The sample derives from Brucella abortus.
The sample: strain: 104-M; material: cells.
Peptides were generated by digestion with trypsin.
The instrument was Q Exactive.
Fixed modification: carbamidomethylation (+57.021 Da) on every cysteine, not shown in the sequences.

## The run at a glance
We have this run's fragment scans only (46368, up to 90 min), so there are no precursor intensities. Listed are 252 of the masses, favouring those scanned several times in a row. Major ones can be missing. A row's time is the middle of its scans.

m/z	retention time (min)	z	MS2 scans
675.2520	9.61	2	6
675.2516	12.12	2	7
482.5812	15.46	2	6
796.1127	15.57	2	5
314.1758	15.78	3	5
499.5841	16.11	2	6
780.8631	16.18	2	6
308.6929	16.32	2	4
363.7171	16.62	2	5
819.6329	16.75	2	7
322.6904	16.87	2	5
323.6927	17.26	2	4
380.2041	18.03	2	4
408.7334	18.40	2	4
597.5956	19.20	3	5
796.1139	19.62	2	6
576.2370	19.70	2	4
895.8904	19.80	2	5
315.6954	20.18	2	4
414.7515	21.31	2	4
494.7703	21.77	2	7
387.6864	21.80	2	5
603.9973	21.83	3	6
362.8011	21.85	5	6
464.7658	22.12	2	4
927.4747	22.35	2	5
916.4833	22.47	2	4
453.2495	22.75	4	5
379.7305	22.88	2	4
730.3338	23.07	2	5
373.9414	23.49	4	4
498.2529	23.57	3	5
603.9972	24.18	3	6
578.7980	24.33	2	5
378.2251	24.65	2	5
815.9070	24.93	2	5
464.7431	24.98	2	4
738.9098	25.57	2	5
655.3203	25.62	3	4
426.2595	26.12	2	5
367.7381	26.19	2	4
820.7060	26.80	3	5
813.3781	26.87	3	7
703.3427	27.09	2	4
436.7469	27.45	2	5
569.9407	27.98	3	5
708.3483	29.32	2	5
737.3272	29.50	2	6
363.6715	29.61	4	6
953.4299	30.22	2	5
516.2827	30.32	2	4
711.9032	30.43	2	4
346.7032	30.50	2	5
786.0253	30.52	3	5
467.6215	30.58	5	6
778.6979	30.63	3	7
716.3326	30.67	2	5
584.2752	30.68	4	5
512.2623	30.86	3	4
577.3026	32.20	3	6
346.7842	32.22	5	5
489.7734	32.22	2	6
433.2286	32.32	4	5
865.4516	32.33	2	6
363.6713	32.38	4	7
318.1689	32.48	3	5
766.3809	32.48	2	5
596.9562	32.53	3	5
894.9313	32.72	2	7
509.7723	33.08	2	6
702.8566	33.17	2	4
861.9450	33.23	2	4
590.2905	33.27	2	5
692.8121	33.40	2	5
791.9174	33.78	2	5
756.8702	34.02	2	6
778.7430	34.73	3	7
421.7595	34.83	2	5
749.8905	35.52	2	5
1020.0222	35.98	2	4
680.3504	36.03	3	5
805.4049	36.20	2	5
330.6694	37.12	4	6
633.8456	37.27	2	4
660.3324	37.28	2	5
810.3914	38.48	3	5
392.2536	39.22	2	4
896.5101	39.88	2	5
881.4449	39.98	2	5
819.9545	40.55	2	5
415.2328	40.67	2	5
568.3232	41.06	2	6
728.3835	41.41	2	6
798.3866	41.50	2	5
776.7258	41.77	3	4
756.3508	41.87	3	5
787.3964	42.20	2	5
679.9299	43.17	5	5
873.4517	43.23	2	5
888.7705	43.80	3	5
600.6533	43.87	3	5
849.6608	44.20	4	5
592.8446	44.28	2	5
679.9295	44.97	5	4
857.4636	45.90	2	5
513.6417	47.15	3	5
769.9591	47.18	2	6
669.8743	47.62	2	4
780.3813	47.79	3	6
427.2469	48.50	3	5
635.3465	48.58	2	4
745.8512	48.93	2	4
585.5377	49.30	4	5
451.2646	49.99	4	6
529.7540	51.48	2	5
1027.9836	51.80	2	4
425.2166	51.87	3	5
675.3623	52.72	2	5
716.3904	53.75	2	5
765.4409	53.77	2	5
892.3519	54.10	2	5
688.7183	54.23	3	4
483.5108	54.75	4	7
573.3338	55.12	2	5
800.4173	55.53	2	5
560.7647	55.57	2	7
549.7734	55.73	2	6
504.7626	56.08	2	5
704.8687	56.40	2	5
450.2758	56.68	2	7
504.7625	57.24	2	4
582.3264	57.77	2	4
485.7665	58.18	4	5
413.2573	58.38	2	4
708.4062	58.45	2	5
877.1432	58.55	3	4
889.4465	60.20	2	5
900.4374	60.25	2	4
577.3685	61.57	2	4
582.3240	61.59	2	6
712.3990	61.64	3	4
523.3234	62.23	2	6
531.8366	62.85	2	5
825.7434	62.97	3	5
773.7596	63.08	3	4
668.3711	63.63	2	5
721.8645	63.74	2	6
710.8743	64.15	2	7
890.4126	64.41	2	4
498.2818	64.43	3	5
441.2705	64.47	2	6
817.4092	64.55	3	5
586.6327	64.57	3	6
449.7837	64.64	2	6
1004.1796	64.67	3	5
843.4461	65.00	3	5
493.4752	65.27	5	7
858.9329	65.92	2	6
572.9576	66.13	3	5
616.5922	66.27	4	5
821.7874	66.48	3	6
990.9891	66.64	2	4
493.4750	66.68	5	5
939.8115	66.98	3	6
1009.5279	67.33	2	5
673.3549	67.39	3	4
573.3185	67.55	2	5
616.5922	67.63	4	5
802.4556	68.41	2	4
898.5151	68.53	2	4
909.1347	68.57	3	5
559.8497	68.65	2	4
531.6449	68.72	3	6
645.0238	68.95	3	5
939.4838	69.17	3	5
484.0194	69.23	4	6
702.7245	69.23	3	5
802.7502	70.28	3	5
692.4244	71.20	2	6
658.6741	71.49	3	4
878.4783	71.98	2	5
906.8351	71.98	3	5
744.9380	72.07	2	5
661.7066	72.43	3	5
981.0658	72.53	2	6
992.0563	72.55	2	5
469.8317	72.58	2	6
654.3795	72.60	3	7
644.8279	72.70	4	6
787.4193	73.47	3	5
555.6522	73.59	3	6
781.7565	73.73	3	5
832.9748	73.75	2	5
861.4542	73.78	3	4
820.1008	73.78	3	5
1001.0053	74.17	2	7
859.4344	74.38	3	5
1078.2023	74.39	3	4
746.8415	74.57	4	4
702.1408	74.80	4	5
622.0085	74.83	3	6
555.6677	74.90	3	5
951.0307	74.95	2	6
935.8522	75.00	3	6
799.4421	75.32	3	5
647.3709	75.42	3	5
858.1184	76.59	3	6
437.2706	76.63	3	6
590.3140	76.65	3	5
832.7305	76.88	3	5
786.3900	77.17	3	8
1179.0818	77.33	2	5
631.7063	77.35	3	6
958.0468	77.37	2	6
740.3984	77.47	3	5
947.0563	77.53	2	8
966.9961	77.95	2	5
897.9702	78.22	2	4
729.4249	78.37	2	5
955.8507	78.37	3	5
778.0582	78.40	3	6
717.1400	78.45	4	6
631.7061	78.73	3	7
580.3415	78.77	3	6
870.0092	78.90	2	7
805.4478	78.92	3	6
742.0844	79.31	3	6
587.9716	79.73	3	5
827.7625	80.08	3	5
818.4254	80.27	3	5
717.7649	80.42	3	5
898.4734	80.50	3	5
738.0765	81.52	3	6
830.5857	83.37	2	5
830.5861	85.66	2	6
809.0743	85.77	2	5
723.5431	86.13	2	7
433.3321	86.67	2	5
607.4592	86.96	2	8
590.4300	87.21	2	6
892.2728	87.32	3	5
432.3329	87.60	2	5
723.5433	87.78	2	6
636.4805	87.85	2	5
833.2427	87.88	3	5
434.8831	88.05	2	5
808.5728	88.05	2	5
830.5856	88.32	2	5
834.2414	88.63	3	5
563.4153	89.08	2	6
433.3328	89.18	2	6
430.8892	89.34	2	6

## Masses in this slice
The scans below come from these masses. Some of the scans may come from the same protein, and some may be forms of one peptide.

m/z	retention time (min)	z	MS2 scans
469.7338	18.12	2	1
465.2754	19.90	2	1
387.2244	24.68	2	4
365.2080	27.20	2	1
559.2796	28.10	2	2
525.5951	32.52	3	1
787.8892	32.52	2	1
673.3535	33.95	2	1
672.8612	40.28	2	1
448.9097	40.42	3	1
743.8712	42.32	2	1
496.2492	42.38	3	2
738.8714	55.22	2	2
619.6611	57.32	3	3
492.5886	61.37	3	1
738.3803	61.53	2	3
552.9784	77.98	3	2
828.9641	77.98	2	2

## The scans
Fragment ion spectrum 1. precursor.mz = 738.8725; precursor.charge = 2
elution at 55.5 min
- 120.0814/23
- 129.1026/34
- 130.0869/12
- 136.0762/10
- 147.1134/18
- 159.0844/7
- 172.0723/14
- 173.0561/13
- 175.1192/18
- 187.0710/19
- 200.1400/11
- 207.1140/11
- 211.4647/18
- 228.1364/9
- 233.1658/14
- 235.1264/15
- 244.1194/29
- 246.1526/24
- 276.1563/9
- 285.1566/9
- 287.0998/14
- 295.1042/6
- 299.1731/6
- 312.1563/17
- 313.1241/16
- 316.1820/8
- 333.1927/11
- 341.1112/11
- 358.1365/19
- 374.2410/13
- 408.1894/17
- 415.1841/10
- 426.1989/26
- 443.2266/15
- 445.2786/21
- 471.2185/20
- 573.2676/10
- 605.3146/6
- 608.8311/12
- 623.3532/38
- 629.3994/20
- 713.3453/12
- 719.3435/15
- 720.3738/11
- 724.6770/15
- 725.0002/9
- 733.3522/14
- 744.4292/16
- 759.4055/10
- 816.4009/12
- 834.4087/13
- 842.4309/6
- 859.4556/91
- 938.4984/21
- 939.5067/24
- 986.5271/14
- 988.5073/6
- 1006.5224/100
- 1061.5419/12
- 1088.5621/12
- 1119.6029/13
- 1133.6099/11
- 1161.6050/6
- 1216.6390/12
Peptide matches:
  ADGNLFN(deam)DALAQVK [0.99]
Source protein: ATP synthase subunit b 2 (atpF2, Q2YMC4)
Ion assignments: 147.11 [y1 +K]; 374.24 [y3 +QV]; 445.28 [y4 +A]; 629.40 [y6 +AL]; 744.43 [y7 +D]; 859.46 [y8 +N(deam)]; 1006.52 [y9 +F]; 1119.60 [y10 +L]; 187.07 [b2 +AD]; 358.14 [b4 +GN]; 471.22 [b5 +L]; 129.10 [y1-H2O]; 130.09 [y1-NH3]; 842.43 [y8-NH3]; 988.51 [y9-H2O]; 341.11 [b4-NH3]; 443.23 [a5]; 285.16 [internal GNL]; 287.10 [internal DGN]; 299.17 [internal AQV]; 415.18 [internal N(deam)DAL]; 120.08 [immonium F]

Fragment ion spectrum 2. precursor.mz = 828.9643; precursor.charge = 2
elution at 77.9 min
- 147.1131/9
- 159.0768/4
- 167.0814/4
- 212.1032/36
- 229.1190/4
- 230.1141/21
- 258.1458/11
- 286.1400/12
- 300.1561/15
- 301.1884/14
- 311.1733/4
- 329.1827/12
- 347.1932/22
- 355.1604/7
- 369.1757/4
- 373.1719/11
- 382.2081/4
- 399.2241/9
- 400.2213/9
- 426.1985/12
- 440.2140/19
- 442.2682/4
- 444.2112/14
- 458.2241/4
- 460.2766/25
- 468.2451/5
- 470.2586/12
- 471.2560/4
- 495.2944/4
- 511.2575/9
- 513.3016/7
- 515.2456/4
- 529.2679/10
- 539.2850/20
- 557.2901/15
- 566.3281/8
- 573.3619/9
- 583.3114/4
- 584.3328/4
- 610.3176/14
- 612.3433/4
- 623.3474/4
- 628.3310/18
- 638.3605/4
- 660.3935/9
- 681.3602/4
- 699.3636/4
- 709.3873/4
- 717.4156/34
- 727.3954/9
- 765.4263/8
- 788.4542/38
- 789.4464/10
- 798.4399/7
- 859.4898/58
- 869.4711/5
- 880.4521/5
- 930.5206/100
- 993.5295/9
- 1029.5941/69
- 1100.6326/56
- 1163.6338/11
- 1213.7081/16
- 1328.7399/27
Peptide matches:
  ASAVDLAVAAAGSILAEK [0.99]
Source protein: ATP synthase subunit b 2 (atpF2, Q2YMC4)
Ion assignments: 147.11 [y1 +K]; 347.19 [y3 +AE]; 460.28 [y4 +L]; 573.36 [y5 +I]; 660.39 [y6 +S]; 717.42 [y7 +G]; 788.45 [y8 +A]; 859.49 [y9 +A]; 930.52 [y10 +A]; 1029.59 [y11 +V]; 1100.63 [y12 +A]; 1213.71 [y13 +L]; 1328.74 [y14 +D]; 159.08 [b2 +AS]; 230.11 [b3 +A]; 329.18 [b4 +V]; 444.21 [b5 +D]; 557.29 [b6 +L]; 628.33 [b7 +A]; 727.40 [b8 +V]; 798.44 [b9 +A]; 869.47 [b10 +A]; 258.15 [y2-H2O]; 442.27 [y4-H2O]; 212.10 [b3-H2O]; 311.17 [b4-H2O]; 426.20 [b5-H2O]; 539.29 [b6-H2O]; 610.32 [b7-H2O]; 709.39 [b8-H2O]; 301.19 [a4]; 229.12 [internal DL]; 286.14 [internal AVD]; 300.16 [internal DLA]; 373.17 [internal SAVD]; 399.22 [internal AVDL]

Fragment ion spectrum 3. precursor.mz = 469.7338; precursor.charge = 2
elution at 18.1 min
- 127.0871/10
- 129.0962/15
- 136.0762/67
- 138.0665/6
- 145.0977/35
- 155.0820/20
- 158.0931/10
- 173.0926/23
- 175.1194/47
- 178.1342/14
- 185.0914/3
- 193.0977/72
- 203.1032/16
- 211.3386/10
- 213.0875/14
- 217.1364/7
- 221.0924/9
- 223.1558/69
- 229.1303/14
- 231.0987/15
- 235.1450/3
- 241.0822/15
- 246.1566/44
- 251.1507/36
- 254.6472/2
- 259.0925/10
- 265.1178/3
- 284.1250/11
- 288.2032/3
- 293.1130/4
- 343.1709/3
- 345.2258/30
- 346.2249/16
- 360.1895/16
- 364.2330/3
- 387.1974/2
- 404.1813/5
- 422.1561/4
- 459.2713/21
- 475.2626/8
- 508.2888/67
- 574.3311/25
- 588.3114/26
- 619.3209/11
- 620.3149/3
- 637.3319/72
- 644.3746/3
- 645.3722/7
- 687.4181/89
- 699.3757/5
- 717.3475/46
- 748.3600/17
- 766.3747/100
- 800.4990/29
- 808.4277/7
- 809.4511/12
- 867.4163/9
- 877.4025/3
Peptide matches:
  ATEEYVAR [0.99]
Source protein: ATP synthase subunit b 2 (atpF2, Q2YMC4)
Ion assignments: 175.12 [y1 +R]; 246.16 [y2 +A]; 345.23 [y3 +V]; 508.29 [y4 +Y]; 254.65 [y4²⁺]; 637.33 [y5 +E]; 766.37 [y6 +E]; 867.42 [y7 +T]; 173.09 [b2 +AT]; 158.09 [y1-NH3]; 229.13 [y2-NH3]; 619.32 [y5-H2O]; 748.36 [y6-H2O]; 155.08 [b2-H2O]; 284.13 [b3-H2O]; 145.10 [a2]; 203.10 [internal TE-CO]; 213.09 [internal TE-H2O]; 231.10 [internal TE]; 241.08 [internal EE-H2O]; 259.09 [internal EE]; 265.12 [internal EY-CO]; 293.11 [internal EY]; 422.16 [internal EEY]; 136.08 [immonium Y]

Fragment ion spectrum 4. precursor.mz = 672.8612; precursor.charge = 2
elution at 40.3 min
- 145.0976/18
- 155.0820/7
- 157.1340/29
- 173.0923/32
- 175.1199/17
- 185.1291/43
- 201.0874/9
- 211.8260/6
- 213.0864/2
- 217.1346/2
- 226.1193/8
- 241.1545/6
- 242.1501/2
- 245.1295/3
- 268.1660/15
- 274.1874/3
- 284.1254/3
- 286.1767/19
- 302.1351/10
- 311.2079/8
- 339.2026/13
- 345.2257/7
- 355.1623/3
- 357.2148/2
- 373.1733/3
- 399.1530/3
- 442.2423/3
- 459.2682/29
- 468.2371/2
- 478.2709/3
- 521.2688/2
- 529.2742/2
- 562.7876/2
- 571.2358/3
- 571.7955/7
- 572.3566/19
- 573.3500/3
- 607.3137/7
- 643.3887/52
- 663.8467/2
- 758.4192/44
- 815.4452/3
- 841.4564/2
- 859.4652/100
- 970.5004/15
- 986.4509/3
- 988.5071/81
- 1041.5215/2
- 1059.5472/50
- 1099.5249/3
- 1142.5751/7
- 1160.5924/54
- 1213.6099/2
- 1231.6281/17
Peptide matches:
  IATAETDAINAVR [0.99]
Source protein: ATP synthase subunit b 2 (atpF2, Q2YMC4)
Ion assignments: 175.12 [y1 +R]; 274.19 [y2 +V]; 345.23 [y3 +A]; 459.27 [y4 +N]; 572.36 [y5 +I]; 643.39 [y6 +A]; 758.42 [y7 +D]; 859.47 [y8 +T]; 988.51 [y9 +E]; 1059.55 [y10 +A]; 1160.59 [y11 +T]; 1231.63 [y12 +A]; 185.13 [b2 +IA]; 286.18 [b3 +T]; 357.21 [b4 +A]; 442.24 [y4-NH3]; 841.46 [y8-H2O]; 970.50 [y9-H2O]; 521.27 [y10-H2O²⁺]; 1142.58 [y11-H2O]; 571.80 [y11-H2O²⁺]; 1213.61 [y12-H2O]; 607.31 [y12-H2O²⁺]; 268.17 [b3-H2O]; 339.20 [b4-H2O]; 157.13 [a2]; 145.10 [internal AT-CO]; 155.08 [internal AT-H2O]; 173.09 [internal AT]; 201.09 [internal AE]; 284.13 [internal TAE-H2O]; 302.14 [internal TAE]; 373.17 [internal ATAE]

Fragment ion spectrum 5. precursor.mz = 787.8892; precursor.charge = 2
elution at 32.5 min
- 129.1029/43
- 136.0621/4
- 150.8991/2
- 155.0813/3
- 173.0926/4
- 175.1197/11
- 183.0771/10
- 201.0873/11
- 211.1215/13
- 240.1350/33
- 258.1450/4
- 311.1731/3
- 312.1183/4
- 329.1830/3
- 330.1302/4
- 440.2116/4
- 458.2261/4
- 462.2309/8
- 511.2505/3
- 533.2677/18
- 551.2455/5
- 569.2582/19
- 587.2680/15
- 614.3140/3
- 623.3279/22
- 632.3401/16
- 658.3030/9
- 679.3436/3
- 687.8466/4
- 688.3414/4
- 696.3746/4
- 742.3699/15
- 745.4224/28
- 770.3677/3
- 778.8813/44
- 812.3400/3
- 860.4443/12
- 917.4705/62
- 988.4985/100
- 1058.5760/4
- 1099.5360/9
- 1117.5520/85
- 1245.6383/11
Peptide matches:
  EAEKEAGDIVASAER [0.99]
Source protein: ATP synthase subunit b 2 (atpF2, Q2YMC4)
Ion assignments: 175.12 [y1 +R]; 462.23 [y4 +SAE]; 533.27 [y5 +A]; 632.34 [y6 +V]; 745.42 [y7 +I]; 860.44 [y8 +D]; 917.47 [y9 +G]; 988.50 [y10 +A]; 1117.55 [y11 +E]; 1245.64 [y12 +K]; 623.33 [y12²⁺]; 687.85 [y13²⁺ +E]; 201.09 [b2 +EA]; 330.13 [b3 +E]; 458.23 [b4 +K]; 587.27 [b5 +E]; 658.30 [b6 +A]; 1099.54 [y11-H2O]; 183.08 [b2-H2O]; 312.12 [b3-H2O]; 440.21 [b4-H2O]; 569.26 [b5-H2O]; 812.34 [b8-H2O]; 173.09 [a2]; 778.88 [parent-H2O²⁺]; 240.14 [internal EK-H2O]; 258.15 [internal EK]; 311.17 [internal AEK-H2O]; 329.18 [internal AEK]

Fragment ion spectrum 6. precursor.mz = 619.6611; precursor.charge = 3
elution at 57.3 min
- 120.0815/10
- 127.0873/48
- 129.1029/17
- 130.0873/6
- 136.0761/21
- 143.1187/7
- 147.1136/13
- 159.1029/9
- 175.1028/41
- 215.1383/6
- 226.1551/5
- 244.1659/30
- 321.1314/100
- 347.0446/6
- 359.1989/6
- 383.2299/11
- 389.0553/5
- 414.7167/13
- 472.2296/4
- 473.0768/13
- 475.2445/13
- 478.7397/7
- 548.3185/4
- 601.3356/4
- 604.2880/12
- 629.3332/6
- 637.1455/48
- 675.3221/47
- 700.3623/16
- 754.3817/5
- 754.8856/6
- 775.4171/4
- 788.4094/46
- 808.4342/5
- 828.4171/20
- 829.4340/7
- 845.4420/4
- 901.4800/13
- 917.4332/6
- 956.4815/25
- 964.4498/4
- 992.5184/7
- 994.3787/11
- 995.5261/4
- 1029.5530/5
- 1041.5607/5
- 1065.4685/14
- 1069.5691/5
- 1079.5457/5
Peptide matches:
  TLREEAQQLLAEYHR [0.99]
Source protein: ATP synthase subunit b 2 (atpF2, Q2YMC4)
Ion assignments: 475.24 [y3 +YHR]; 604.29 [y4 +E]; 675.32 [y5 +A]; 788.41 [y6 +L]; 901.48 [y7 +L]; 1029.55 [y8 +Q]; 215.14 [b2 +TL]; 629.33 [b5 +REE]; 700.36 [b6 +A]; 828.42 [b7 +Q]; 414.72 [b7²⁺]; 956.48 [b8 +Q]; 478.74 [b8²⁺]; 1069.57 [b9 +L]; 601.34 [a5]; 136.08 [immonium Y]

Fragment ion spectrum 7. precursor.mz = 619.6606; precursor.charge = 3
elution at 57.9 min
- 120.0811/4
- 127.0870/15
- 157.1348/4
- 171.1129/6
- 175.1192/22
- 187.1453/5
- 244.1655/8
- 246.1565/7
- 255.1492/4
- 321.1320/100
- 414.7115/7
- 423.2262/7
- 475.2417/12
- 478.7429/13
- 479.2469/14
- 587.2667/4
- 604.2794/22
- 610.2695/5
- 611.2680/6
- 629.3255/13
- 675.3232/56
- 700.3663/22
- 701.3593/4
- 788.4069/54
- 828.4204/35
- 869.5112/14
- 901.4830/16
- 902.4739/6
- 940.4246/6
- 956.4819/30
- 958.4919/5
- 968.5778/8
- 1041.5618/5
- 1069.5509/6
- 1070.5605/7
Same precursor as scan 6. Recurring here: scan 6's b8, b8²⁺, b9, y3, y4, y5, y6 and y7.
Peptide matches:
  TLREEAQQLLAEYHR [0.99]
Source protein: ATP synthase subunit b 2 (atpF2, Q2YMC4)
Ion assignments: 175.12 [y1 +R]; 475.24 [y3 +YH]; 604.28 [y4 +E]; 675.32 [y5 +A]; 788.41 [y6 +L]; 901.48 [y7 +L]; 629.33 [b5]; 700.37 [b6 +A]; 828.42 [b7 +Q]; 414.71 [b7²⁺]; 956.48 [b8 +Q]; 478.74 [b8²⁺]; 1069.55 [b9 +L]; 187.15 [a2]; 479.25 [b8²⁺ isotope]; 1070.56 [b9 isotope]

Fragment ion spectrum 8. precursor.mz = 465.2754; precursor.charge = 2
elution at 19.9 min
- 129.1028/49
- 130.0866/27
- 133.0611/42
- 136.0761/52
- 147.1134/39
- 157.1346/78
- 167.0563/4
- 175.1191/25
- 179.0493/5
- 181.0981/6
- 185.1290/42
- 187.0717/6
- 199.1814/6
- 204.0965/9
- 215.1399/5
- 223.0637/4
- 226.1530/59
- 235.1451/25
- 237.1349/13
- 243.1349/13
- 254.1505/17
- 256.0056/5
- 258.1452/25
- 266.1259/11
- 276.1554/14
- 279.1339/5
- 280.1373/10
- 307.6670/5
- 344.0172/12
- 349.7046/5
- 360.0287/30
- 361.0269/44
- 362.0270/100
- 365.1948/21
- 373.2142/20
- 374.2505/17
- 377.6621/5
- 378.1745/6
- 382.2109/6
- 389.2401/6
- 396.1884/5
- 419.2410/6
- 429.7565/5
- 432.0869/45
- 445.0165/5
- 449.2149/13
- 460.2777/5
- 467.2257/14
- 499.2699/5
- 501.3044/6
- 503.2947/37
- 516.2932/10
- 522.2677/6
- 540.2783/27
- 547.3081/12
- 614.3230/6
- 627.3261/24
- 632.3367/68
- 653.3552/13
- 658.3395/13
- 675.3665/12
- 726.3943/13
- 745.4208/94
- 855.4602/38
Peptide matches:
  ALLEEAKR [0.98]
Source protein: ATP synthase subunit b 2 (atpF2, Q2YMC4)
Ion assignments: 175.12 [y1 +R]; 374.25 [y3 +AK]; 503.29 [y4 +E]; 632.34 [y5 +E]; 745.42 [y6 +L]; 373.21 [y6²⁺]; 429.76 [y7²⁺ +L]; 185.13 [b2 +AL]; 614.32 [y5-H2O]; 307.67 [y5-H2O²⁺]; 157.13 [a2]

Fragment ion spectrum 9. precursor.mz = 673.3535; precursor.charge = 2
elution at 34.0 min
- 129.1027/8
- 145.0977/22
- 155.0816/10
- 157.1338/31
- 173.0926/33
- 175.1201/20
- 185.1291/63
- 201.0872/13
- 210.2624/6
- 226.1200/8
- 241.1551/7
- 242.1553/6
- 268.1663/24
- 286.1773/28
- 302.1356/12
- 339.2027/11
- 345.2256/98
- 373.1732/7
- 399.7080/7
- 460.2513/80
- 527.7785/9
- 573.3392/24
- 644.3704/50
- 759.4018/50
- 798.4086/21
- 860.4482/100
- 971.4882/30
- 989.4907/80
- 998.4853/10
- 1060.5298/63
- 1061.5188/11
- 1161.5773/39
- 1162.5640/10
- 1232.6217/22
Against scan 4, the neutral mass is about 0.98 Da heavier. The peaks in common include that scan's b2, b3, y1 and y3. Moved by the same mass: that scan's y4 to 460.25, y5 to 573.34, y6 to 644.37, y7 to 759.40, y8 to 860.45.
Peptide matches:
  IATAETDAIN(deam)AVR [0.99]
Source protein: ATP synthase subunit b 2 (atpF2, Q2YMC4)
Ion assignments: 175.12 [y1 +R]; 345.23 [y3 +AV]; 460.25 [y4 +N(deam)]; 573.34 [y5 +I]; 644.37 [y6 +A]; 759.40 [y7 +D]; 860.45 [y8 +T]; 989.49 [y9 +E]; 1060.53 [y10 +A]; 1161.58 [y11 +T]; 1232.62 [y12 +A]; 185.13 [b2 +IA]; 286.18 [b3 +T]; 971.49 [y9-H2O]; 268.17 [b3-H2O]; 339.20 [b4-H2O]; 157.13 [a2]; 145.10 [internal AT-CO]; 155.08 [internal AT-H2O]; 173.09 [internal AT]; 201.09 [internal AE]; 302.14 [internal TAE]; 373.17 [internal ATAE]

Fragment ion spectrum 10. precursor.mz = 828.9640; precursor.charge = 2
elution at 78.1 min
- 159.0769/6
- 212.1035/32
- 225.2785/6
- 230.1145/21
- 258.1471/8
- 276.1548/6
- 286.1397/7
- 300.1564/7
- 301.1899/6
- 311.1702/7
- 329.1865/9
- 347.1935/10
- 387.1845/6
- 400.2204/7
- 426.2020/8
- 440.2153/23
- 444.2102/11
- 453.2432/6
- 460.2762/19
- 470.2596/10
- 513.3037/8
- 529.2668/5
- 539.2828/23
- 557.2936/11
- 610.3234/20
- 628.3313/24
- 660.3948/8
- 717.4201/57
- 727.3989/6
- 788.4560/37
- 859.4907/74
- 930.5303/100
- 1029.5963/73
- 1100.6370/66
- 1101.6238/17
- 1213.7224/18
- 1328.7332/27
The same precursor as scan 2 and at about the same time. Shared peaks include that scan's y7, y8, y9, y10, y11, y12, y13 and y14.
Peptide matches:
  ASAVDLAVAAAGSILAEK [0.99]
Source protein: ATP synthase subunit b 2 (atpF2, Q2YMC4)
Ion assignments: 276.15 [y2 +EK]; 347.19 [y3 +A]; 460.28 [y4 +L]; 660.39 [y6 +SI]; 717.42 [y7 +G]; 788.46 [y8 +A]; 859.49 [y9 +A]; 930.53 [y10 +A]; 1029.60 [y11 +V]; 1100.64 [y12 +A]; 1213.72 [y13 +L]; 1328.73 [y14 +D]; 159.08 [b2 +AS]; 230.11 [b3 +A]; 329.19 [b4 +V]; 444.21 [b5 +D]; 557.29 [b6 +L]; 628.33 [b7 +A]; 727.40 [b8 +V]; 258.15 [y2-H2O]; 212.10 [b3-H2O]; 311.17 [b4-H2O]; 426.20 [b5-H2O]; 539.28 [b6-H2O]; 610.32 [b7-H2O]; 301.19 [a4]; 286.14 [internal AVD]; 300.16 [internal DLA]

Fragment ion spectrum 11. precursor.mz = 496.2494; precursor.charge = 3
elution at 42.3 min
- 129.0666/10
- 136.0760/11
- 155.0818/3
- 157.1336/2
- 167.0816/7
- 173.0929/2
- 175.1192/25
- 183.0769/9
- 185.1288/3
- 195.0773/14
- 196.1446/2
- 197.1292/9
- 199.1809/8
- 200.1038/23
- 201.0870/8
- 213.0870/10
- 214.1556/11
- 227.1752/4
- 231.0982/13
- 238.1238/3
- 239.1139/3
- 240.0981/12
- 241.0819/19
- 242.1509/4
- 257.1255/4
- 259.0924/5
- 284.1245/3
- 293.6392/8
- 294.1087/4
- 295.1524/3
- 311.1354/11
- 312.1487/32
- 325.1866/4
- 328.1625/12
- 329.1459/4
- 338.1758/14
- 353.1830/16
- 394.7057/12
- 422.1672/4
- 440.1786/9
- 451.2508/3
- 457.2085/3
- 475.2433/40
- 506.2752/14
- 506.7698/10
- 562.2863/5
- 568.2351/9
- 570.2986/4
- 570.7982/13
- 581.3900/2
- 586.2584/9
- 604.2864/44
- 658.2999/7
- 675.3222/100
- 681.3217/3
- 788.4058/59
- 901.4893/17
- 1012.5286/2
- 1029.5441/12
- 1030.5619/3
Against scan 7, the neutral mass is about 370.23 Da lighter. Shared peaks include that scan's y1, y3, y4, y5, y6 and y7. Moved by the same mass: that scan's b5 to 259.09 (b2 here).
Peptide matches:
  EEAQQLLAEYHR [0.99]
Source protein: ATP synthase subunit b 2 (atpF2, Q2YMC4)
Ion assignments: 175.12 [y1 +R]; 475.24 [y3 +YH]; 238.12 [y3²⁺]; 604.29 [y4 +E]; 675.32 [y5 +A]; 788.41 [y6 +L]; 394.71 [y6²⁺]; 901.49 [y7 +L]; 451.25 [y7²⁺]; 1029.54 [y8 +Q]; 259.09 [b2 +EE]; 295.15 [y2-NH3]; 293.64 [y4-H2O²⁺]; 658.30 [y5-NH3]; 1012.53 [y8-NH3]; 506.28 [y8-H2O²⁺]; 506.77 [y8-NH3²⁺]; 570.30 [y9-H2O²⁺]; 570.80 [y9-NH3²⁺]; 241.08 [b2-H2O]; 440.18 [b4-H2O]; 568.24 [b5-H2O]; 681.32 [b6-H2O]; 231.10 [a2]; 157.13 [internal LA-CO]; 173.09 [internal EA-CO]; 183.08 [internal EA-H2O]; 185.13 [internal LA]; 199.18 [internal LL-CO]; 200.10 [internal AQ]; 201.09 [internal EA]; 214.16 [internal QL-CO]; 227.18 [internal LL]; 242.15 [internal QL]; 257.13 [internal QQ]; 311.14 [internal EAQ-H2O]; 328.16 [internal AQQ]; 329.15 [internal EAQ]; 136.08 [immonium Y]

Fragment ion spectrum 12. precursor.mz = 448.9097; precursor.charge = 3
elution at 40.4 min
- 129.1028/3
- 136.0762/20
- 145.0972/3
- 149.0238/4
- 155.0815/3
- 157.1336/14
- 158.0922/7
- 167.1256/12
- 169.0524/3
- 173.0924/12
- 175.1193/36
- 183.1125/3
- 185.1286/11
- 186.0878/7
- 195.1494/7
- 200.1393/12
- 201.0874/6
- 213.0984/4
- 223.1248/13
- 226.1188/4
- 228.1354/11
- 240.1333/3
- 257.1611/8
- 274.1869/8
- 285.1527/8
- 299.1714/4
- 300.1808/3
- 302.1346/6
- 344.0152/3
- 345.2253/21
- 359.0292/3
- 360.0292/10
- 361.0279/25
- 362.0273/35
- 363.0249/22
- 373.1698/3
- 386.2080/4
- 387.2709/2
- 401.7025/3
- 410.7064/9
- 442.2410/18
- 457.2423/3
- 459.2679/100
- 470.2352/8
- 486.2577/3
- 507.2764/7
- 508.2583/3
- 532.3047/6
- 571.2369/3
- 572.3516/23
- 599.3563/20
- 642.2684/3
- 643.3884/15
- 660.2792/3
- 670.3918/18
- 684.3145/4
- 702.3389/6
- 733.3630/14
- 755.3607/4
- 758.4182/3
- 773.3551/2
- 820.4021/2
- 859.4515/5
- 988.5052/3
Same neutral mass as scan 4, in a different charge state and at about the same time. Recurring here: that scan's y1, y2, y3, y4, y5, y6, y7 and y9.
Peptide matches:
  IATAETDAINAVR [0.99]
Source protein: ATP synthase subunit b 2 (atpF2, Q2YMC4)
Ion assignments: 175.12 [y1 +R]; 274.19 [y2 +V]; 345.23 [y3 +A]; 459.27 [y4 +N]; 572.35 [y5 +I]; 643.39 [y6 +A]; 758.42 [y7 +D]; 988.51 [y9 +ET]; 185.13 [b2 +IA]; 486.26 [b5 +TAE]; 702.34 [b7 +TD]; 158.09 [y1-NH3]; 257.16 [y2-NH3]; 442.24 [y4-NH3]; 684.31 [b7-H2O]; 755.36 [b8-H2O]; 157.13 [a2]; 145.10 [internal AT-CO]; 155.08 [internal AT-H2O]; 173.09 [internal AT]; 186.09 [internal NA]; 200.14 [internal IN-CO]; 201.09 [internal AE]; 228.14 [internal IN]; 299.17 [internal AIN]; 302.13 [internal TAE]; 373.17 [internal ATAE]

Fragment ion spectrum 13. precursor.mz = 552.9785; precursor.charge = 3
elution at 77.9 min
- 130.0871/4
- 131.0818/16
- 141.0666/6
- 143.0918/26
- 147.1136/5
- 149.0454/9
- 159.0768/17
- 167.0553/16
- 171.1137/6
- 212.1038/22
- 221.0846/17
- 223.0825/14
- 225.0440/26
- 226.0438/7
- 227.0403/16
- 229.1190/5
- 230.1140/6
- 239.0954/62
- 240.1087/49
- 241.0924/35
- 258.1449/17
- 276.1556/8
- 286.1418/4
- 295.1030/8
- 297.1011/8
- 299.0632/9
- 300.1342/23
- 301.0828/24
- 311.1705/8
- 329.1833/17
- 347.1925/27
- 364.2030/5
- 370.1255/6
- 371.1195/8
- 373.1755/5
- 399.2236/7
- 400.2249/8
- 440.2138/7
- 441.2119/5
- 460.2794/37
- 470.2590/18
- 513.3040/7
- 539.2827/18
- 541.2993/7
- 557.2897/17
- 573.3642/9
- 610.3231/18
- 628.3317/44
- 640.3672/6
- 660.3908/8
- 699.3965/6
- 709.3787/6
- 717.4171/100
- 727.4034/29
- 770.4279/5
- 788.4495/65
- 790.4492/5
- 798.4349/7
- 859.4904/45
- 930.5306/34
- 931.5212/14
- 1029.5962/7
Same neutral mass as scan 10, at another charge and at about the same time. The peaks in common include scan 10's y3, y4, y6, y7, y8, y9, y10 and y11.
Peptide matches:
  ASAVDLAVAAAGSILAEK [0.99]
Source protein: ATP synthase subunit b 2 (atpF2, Q2YMC4)
Ion assignments: 147.11 [y1 +K]; 276.16 [y2 +E]; 347.19 [y3 +A]; 460.28 [y4 +L]; 573.36 [y5 +I]; 660.39 [y6 +S]; 717.42 [y7 +G]; 788.45 [y8 +A]; 859.49 [y9 +A]; 930.53 [y10 +A]; 1029.60 [y11 +V]; 159.08 [b2 +AS]; 230.11 [b3 +A]; 329.18 [b4 +V]; 557.29 [b6 +DL]; 628.33 [b7 +A]; 727.40 [b8 +V]; 798.43 [b9 +A]; 130.09 [y1-NH3]; 258.14 [y2-H2O]; 699.40 [y7-H2O]; 141.07 [b2-H2O]; 212.10 [b3-H2O]; 311.17 [b4-H2O]; 539.28 [b6-H2O]; 610.32 [b7-H2O]; 709.38 [b8-H2O]; 131.08 [a2]; 171.11 [internal AV]; 229.12 [internal DL]; 286.14 [internal AVD]; 373.18 [internal SAVD]; 399.22 [internal AVDL]

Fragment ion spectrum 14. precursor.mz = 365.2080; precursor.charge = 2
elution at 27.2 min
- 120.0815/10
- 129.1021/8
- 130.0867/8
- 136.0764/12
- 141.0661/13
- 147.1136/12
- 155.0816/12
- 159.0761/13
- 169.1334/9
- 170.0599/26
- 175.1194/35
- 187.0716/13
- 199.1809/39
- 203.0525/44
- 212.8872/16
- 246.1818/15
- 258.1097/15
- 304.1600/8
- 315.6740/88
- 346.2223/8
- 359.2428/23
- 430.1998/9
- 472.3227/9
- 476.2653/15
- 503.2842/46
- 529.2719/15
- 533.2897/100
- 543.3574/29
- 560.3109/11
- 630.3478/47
Peptide matches:
  VPGMIGR [0.85]
Source protein: ATP synthase subunit b 2 (atpF2, Q2YMC4)
Ion assignments: 175.12 [y1 +R]; 476.27 [y4 +MIG]; 533.29 [y5 +G]; 630.35 [y6 +P]; 315.67 [y6²⁺]; 169.13 [a2]; 155.08 [internal PG]

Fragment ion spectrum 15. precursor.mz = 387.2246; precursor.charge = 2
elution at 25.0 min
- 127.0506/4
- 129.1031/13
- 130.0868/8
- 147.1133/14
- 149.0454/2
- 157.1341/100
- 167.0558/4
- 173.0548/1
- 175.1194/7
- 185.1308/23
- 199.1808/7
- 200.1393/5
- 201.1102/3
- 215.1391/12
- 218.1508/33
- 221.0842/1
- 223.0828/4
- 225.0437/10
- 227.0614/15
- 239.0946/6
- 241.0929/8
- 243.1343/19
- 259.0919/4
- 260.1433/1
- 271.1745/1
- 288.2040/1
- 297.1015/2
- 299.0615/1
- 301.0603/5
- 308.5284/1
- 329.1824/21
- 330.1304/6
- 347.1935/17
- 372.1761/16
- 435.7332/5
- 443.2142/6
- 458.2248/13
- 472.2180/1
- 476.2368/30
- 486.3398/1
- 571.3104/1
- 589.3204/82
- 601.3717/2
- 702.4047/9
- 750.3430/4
Compared with scan 8, this peptide measures about 156.10 Da lighter. Shared peaks include scan 8's b2. Moved by the same mass: scan 8's y3 to 218.15 (y2 here), y4 to 347.19 (y3 here), y5 to 476.24 (y4 here), y6 to 589.32 (y5 here).
Peptide matches:
  ALLEEAK [0.99]
Source protein: ATP synthase subunit b 2 (atpF2, Q2YMC4)
Ion assignments: 147.11 [y1 +K]; 218.15 [y2 +A]; 347.19 [y3 +E]; 476.24 [y4 +E]; 589.32 [y5 +L]; 702.40 [y6 +L]; 185.13 [b2 +AL]; 129.10 [y1-H2O]; 130.09 [y1-NH3]; 200.14 [y2-H2O]; 329.18 [y3-H2O]; 458.22 [y4-H2O]; 571.31 [y5-H2O]; 157.13 [a2]; 215.14 [internal LE-CO]; 243.13 [internal LE]; 259.09 [internal EE]; 330.13 [internal EEA]; 372.18 [internal LEE]; 443.21 [internal LEEA]

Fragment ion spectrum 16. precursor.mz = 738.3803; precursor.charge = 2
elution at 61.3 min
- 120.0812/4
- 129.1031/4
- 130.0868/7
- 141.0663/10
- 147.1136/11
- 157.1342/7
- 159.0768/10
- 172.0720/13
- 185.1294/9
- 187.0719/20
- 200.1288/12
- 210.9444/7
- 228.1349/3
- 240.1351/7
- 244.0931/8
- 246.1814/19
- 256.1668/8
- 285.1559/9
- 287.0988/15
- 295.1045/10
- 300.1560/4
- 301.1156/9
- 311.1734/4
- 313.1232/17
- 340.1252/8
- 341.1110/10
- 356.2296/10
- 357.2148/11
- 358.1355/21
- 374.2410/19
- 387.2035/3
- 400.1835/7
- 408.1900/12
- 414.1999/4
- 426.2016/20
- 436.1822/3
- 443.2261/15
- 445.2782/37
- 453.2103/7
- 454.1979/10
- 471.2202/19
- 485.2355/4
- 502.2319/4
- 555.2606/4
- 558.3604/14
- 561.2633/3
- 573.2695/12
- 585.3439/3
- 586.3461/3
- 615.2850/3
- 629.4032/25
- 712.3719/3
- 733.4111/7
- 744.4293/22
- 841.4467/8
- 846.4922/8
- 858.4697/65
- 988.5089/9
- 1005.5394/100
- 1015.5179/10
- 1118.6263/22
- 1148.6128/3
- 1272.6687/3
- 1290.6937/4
Relative to scan 1, this peptide measures about 0.98 Da lighter. The peaks in common include scan 1's b2, b4, b5, y1, y3, y4, y6 and y7. Moved by the same mass: that scan's y8 to 858.47, y9 to 1005.54, y10 to 1118.63.
Peptide matches:
  ADGNLFNDALAQVK [0.99]
Source protein: ATP synthase subunit b 2 (atpF2, Q2YMC4)
Ion assignments: 147.11 [y1 +K]; 246.18 [y2 +V]; 374.24 [y3 +Q]; 445.28 [y4 +A]; 558.36 [y5 +L]; 629.40 [y6 +A]; 744.43 [y7 +D]; 858.47 [y8 +N]; 1005.54 [y9 +F]; 1118.63 [y10 +L]; 187.07 [b2 +AD]; 244.09 [b3 +G]; 358.14 [b4 +N]; 471.22 [b5 +L]; 129.10 [y1-H2O]; 130.09 [y1-NH3]; 356.23 [y3-H2O]; 357.21 [y3-NH3]; 841.45 [y8-NH3]; 988.51 [y9-NH3]; 1272.67 [y12-NH3]; 340.13 [b4-H2O]; 341.11 [b4-NH3]; 453.21 [b5-H2O]; 454.20 [b5-NH3]; 159.08 [a2]; 443.23 [a5]; 157.13 [internal AL-CO]; 172.07 [internal GN]; 185.13 [internal AL]; 228.13 [internal NL]; 256.17 [internal ALA]; 285.16 [internal GNL]; 287.10 [internal DGN]; 300.16 [internal DAL]; 301.12 [internal NDA]; 400.18 [internal DGNL]; 414.20 [internal NDAL]; 120.08 [immonium F]

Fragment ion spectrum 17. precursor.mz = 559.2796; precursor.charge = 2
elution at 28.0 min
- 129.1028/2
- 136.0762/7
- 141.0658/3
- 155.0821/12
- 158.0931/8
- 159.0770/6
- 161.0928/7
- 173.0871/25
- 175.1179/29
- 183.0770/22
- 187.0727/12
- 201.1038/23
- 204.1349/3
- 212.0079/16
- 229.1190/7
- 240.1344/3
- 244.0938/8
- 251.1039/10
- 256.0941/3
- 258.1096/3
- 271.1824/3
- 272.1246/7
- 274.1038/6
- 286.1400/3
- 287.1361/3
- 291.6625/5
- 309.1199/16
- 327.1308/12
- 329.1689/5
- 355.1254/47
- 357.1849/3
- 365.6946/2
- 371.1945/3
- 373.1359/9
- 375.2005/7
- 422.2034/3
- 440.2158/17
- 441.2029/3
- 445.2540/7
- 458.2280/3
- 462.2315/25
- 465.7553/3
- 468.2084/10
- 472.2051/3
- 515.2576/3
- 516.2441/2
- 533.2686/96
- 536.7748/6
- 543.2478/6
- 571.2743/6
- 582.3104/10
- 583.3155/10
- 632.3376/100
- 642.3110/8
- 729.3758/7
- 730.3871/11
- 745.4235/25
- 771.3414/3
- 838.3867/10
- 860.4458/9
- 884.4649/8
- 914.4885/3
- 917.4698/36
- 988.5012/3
Against scan 5, this peptide measures about 457.22 Da lighter. The peaks in common include that scan's y1, y4, y5, y6, y7, y8, y9 and y10.
Peptide matches:
  EAGDIVASAER [0.99]
Source protein: ATP synthase subunit b 2 (atpF2, Q2YMC4)
Ion assignments: 175.12 [y1 +R]; 375.20 [y3 +AE]; 462.23 [y4 +S]; 533.27 [y5 +A]; 632.34 [y6 +V]; 745.42 [y7 +I]; 860.45 [y8 +D]; 917.47 [y9 +G]; 988.50 [y10 +A]; 258.11 [b3 +EAG]; 373.14 [b4 +D]; 158.09 [y1-NH3]; 287.14 [y2-NH3]; 357.18 [y3-H2O]; 515.26 [y5-H2O]; 516.24 [y5-NH3]; 183.08 [b2-H2O]; 355.13 [b4-H2O]; 468.21 [b5-H2O]; 141.07 [internal AS-H2O]; 159.08 [internal AS]; 229.12 [internal DI]; 244.09 [internal AGD]; 286.14 [internal GDI]

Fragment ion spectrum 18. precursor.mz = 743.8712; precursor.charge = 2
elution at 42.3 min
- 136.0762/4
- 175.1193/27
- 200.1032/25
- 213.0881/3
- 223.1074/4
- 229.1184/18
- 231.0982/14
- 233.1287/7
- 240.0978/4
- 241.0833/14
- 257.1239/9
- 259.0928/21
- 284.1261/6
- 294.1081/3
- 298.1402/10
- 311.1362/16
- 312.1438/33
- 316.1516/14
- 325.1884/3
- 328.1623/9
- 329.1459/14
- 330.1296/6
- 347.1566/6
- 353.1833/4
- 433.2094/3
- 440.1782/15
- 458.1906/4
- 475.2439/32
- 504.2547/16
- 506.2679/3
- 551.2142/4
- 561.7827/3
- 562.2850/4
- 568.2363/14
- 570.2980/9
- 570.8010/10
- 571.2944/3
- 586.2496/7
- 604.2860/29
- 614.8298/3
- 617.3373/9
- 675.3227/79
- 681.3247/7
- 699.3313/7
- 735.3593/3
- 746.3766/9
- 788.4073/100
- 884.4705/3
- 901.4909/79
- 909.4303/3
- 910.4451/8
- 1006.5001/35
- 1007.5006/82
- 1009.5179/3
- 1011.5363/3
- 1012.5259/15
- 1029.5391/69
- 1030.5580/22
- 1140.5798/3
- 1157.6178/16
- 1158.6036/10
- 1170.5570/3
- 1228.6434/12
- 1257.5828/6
Same neutral mass as scan 11, in a different charge state and at about the same time. Shared peaks include scan 11's b2, y1, y3, y4, y5, y6, y7 and y8.
Peptide matches:
  EEAQQLLAEYHR [0.99]
Source protein: ATP synthase subunit b 2 (atpF2, Q2YMC4)
Ion assignments: 175.12 [y1 +R]; 475.24 [y3 +YH]; 604.29 [y4 +E]; 675.32 [y5 +A]; 788.41 [y6 +L]; 901.49 [y7 +L]; 1029.54 [y8 +Q]; 1157.62 [y9 +Q]; 1228.64 [y10 +A]; 614.83 [y10²⁺]; 259.09 [b2 +EE]; 330.13 [b3 +A]; 458.19 [b4 +Q]; 586.25 [b5 +Q]; 699.33 [b6 +L]; 884.47 [y7-NH3]; 1011.54 [y8-H2O]; 1012.53 [y8-NH3]; 506.27 [y8-H2O²⁺]; 1140.58 [y9-NH3]; 570.30 [y9-H2O²⁺]; 570.80 [y9-NH3²⁺]; 241.08 [b2-H2O]; 440.18 [b4-H2O]; 568.24 [b5-H2O]; 681.32 [b6-H2O]; 231.10 [a2]; 735.36 [parent-NH3²⁺]; 200.10 [internal AQ]; 257.12 [internal QQ]; 311.14 [internal EAQ-H2O]; 328.16 [internal AQQ]; 329.15 [internal EAQ]; 136.08 [immonium Y]

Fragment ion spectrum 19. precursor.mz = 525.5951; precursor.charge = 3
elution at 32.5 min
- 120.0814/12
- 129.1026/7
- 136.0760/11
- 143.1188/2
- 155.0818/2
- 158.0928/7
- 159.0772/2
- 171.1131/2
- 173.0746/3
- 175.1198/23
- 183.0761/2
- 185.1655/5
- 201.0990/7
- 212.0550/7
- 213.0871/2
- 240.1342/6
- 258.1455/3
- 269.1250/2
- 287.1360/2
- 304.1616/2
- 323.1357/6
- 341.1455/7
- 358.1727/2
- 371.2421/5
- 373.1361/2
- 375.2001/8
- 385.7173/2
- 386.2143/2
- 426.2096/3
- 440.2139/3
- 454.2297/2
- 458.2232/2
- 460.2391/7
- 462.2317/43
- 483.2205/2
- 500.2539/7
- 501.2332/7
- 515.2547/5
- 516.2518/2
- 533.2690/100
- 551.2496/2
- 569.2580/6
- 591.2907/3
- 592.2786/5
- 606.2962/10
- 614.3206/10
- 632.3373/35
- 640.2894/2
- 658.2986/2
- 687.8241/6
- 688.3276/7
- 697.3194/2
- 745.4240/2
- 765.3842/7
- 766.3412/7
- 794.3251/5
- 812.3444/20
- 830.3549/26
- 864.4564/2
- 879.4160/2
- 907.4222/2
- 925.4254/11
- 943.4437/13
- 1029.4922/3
Same neutral mass as scan 5, in a different charge state and at about the same time. The peaks in common include that scan's b4, b6, y1, y4, y5, y6 and y7.
Peptide matches:
  EAEKEAGDIVASAER [0.99]
Source protein: ATP synthase subunit b 2 (atpF2, Q2YMC4)
Ion assignments: 175.12 [y1 +R]; 304.16 [y2 +E]; 375.20 [y3 +A]; 462.23 [y4 +S]; 533.27 [y5 +A]; 632.34 [y6 +V]; 745.42 [y7 +I]; 458.22 [b4]; 658.30 [b6 +EA]; 358.17 [b7²⁺ +G]; 830.35 [b8 +D]; 943.44 [b9 +I]; 158.09 [y1-NH3]; 287.14 [y2-NH3]; 515.25 [y5-H2O]; 614.32 [y6-H2O]; 183.08 [b2-H2O]; 440.21 [b4-H2O]; 569.26 [b5-H2O]; 640.29 [b6-H2O]; 697.32 [b7-H2O]; 812.34 [b8-H2O]; 925.43 [b9-H2O]; 592.28 [b12-NH3²⁺]; 143.12 [internal VA-CO]; 159.08 [internal AS]; 171.11 [internal VA]; 240.13 [internal EK-H2O]; 258.15 [internal EK]; 373.14 [internal EAGD]

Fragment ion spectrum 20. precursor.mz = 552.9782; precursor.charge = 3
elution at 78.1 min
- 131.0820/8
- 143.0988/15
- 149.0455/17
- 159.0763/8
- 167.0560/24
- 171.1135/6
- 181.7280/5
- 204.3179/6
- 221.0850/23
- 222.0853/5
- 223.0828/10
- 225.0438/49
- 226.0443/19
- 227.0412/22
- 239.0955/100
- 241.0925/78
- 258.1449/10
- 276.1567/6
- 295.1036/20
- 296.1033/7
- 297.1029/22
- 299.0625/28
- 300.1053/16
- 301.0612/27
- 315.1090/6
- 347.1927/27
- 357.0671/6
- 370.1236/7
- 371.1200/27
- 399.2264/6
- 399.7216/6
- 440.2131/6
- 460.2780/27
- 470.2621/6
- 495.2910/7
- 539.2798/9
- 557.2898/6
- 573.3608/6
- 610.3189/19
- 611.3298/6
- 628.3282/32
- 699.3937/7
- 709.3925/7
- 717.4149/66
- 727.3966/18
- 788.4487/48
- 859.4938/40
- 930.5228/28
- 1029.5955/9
The same neutral mass as scan 10, at another charge and at about the same time. Recurring here: that scan's y2, y3, y4, y7, y8, y9, y10 and y11.
Peptide matches:
  ASAVDLAVAAAGSILAEK [0.99]
Source protein: ATP synthase subunit b 2 (atpF2, Q2YMC4)
Ion assignments: 276.16 [y2 +EK]; 347.19 [y3 +A]; 460.28 [y4 +L]; 573.36 [y5 +I]; 717.41 [y7 +GS]; 788.45 [y8 +A]; 859.49 [y9 +A]; 930.52 [y10 +A]; 1029.60 [y11 +V]; 159.08 [b2 +AS]; 557.29 [b6]; 628.33 [b7 +A]; 727.40 [b8 +V]; 258.14 [y2-H2O]; 699.39 [y7-H2O]; 539.28 [b6-H2O]; 610.32 [b7-H2O]; 709.39 [b8-H2O]; 131.08 [a2]; 399.23 [internal AVDL]

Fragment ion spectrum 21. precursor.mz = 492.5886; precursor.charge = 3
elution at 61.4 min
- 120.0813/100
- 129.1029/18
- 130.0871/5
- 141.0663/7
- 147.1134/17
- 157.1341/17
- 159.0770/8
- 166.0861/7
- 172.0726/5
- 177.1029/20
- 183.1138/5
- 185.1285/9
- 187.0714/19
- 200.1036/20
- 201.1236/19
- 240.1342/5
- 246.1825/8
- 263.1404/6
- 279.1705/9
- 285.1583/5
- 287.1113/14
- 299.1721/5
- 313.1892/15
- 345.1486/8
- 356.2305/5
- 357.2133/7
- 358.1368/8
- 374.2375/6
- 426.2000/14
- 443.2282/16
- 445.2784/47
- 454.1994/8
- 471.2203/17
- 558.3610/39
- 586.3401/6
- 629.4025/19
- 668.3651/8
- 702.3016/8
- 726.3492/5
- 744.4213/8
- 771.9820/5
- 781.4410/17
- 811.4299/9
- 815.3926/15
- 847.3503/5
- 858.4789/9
Same neutral mass as scan 16, in a different charge state and at about the same time. Recurring here: that scan's y1, y2, y3, y4, y5, y6, y7 and y8.
Peptide matches:
  ADGNLFNDALAQVK [0.99]
Source protein: ATP synthase subunit b 2 (atpF2, Q2YMC4)
Ion assignments: 147.11 [y1 +K]; 246.18 [y2 +V]; 374.24 [y3 +Q]; 445.28 [y4 +A]; 558.36 [y5 +L]; 629.40 [y6 +A]; 744.42 [y7 +D]; 858.48 [y8 +N]; 187.07 [b2 +AD]; 358.14 [b4 +GN]; 471.22 [b5 +L]; 847.35 [b8 +FND]; 129.10 [y1-H2O]; 130.09 [y1-NH3]; 356.23 [y3-H2O]; 357.21 [y3-NH3]; 454.20 [b5-NH3]; 159.08 [a2]; 443.23 [a5]; 157.13 [internal AL-CO]; 172.07 [internal GN]; 185.13 [internal AL]; 200.10 [internal AQ]; 285.16 [internal GNL]; 299.17 [internal AQV]; 313.19 [internal LAQ]; 120.08 [immonium F]

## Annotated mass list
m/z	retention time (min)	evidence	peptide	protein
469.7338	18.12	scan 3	ATEEYVAR	atpF2
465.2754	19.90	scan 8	ALLEEAKR	atpF2
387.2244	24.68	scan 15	ALLEEAK	atpF2
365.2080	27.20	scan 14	VPGMIGR	atpF2
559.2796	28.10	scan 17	EAGDIVASAER	atpF2
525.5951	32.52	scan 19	EAEKEAGDIVASAER	atpF2
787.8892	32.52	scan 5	EAEKEAGDIVASAER	atpF2
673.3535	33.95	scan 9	IATAETDAIN(deam)AVR	atpF2
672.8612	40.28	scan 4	IATAETDAINAVR	atpF2
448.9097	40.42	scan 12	IATAETDAINAVR	atpF2
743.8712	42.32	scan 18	EEAQQLLAEYHR	atpF2
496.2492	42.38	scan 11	EEAQQLLAEYHR	atpF2
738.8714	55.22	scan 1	ADGNLFN(deam)DALAQVK	atpF2
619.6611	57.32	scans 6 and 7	TLREEAQQLLAEYHR	atpF2
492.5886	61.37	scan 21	ADGNLFNDALAQVK	atpF2
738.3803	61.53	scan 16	ADGNLFNDALAQVK	atpF2
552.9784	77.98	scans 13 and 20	ASAVDLAVAAAGSILAEK	atpF2
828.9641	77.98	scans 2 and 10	ASAVDLAVAAAGSILAEK	atpF2

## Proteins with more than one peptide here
- Scans 1, 2, 3, 4, 5, 6, 7, 8, 9, 10, 11, 12, 13, 14, 15, 16, 17, 18, 19, 20 and 21: 11 peptides of ATP synthase subunit b 2 (atpF2, Q2YMC4). These scans cover residues 23-29, 47-61, 65-79, 83-98, 107-137 and 142-155 of its 159 residues.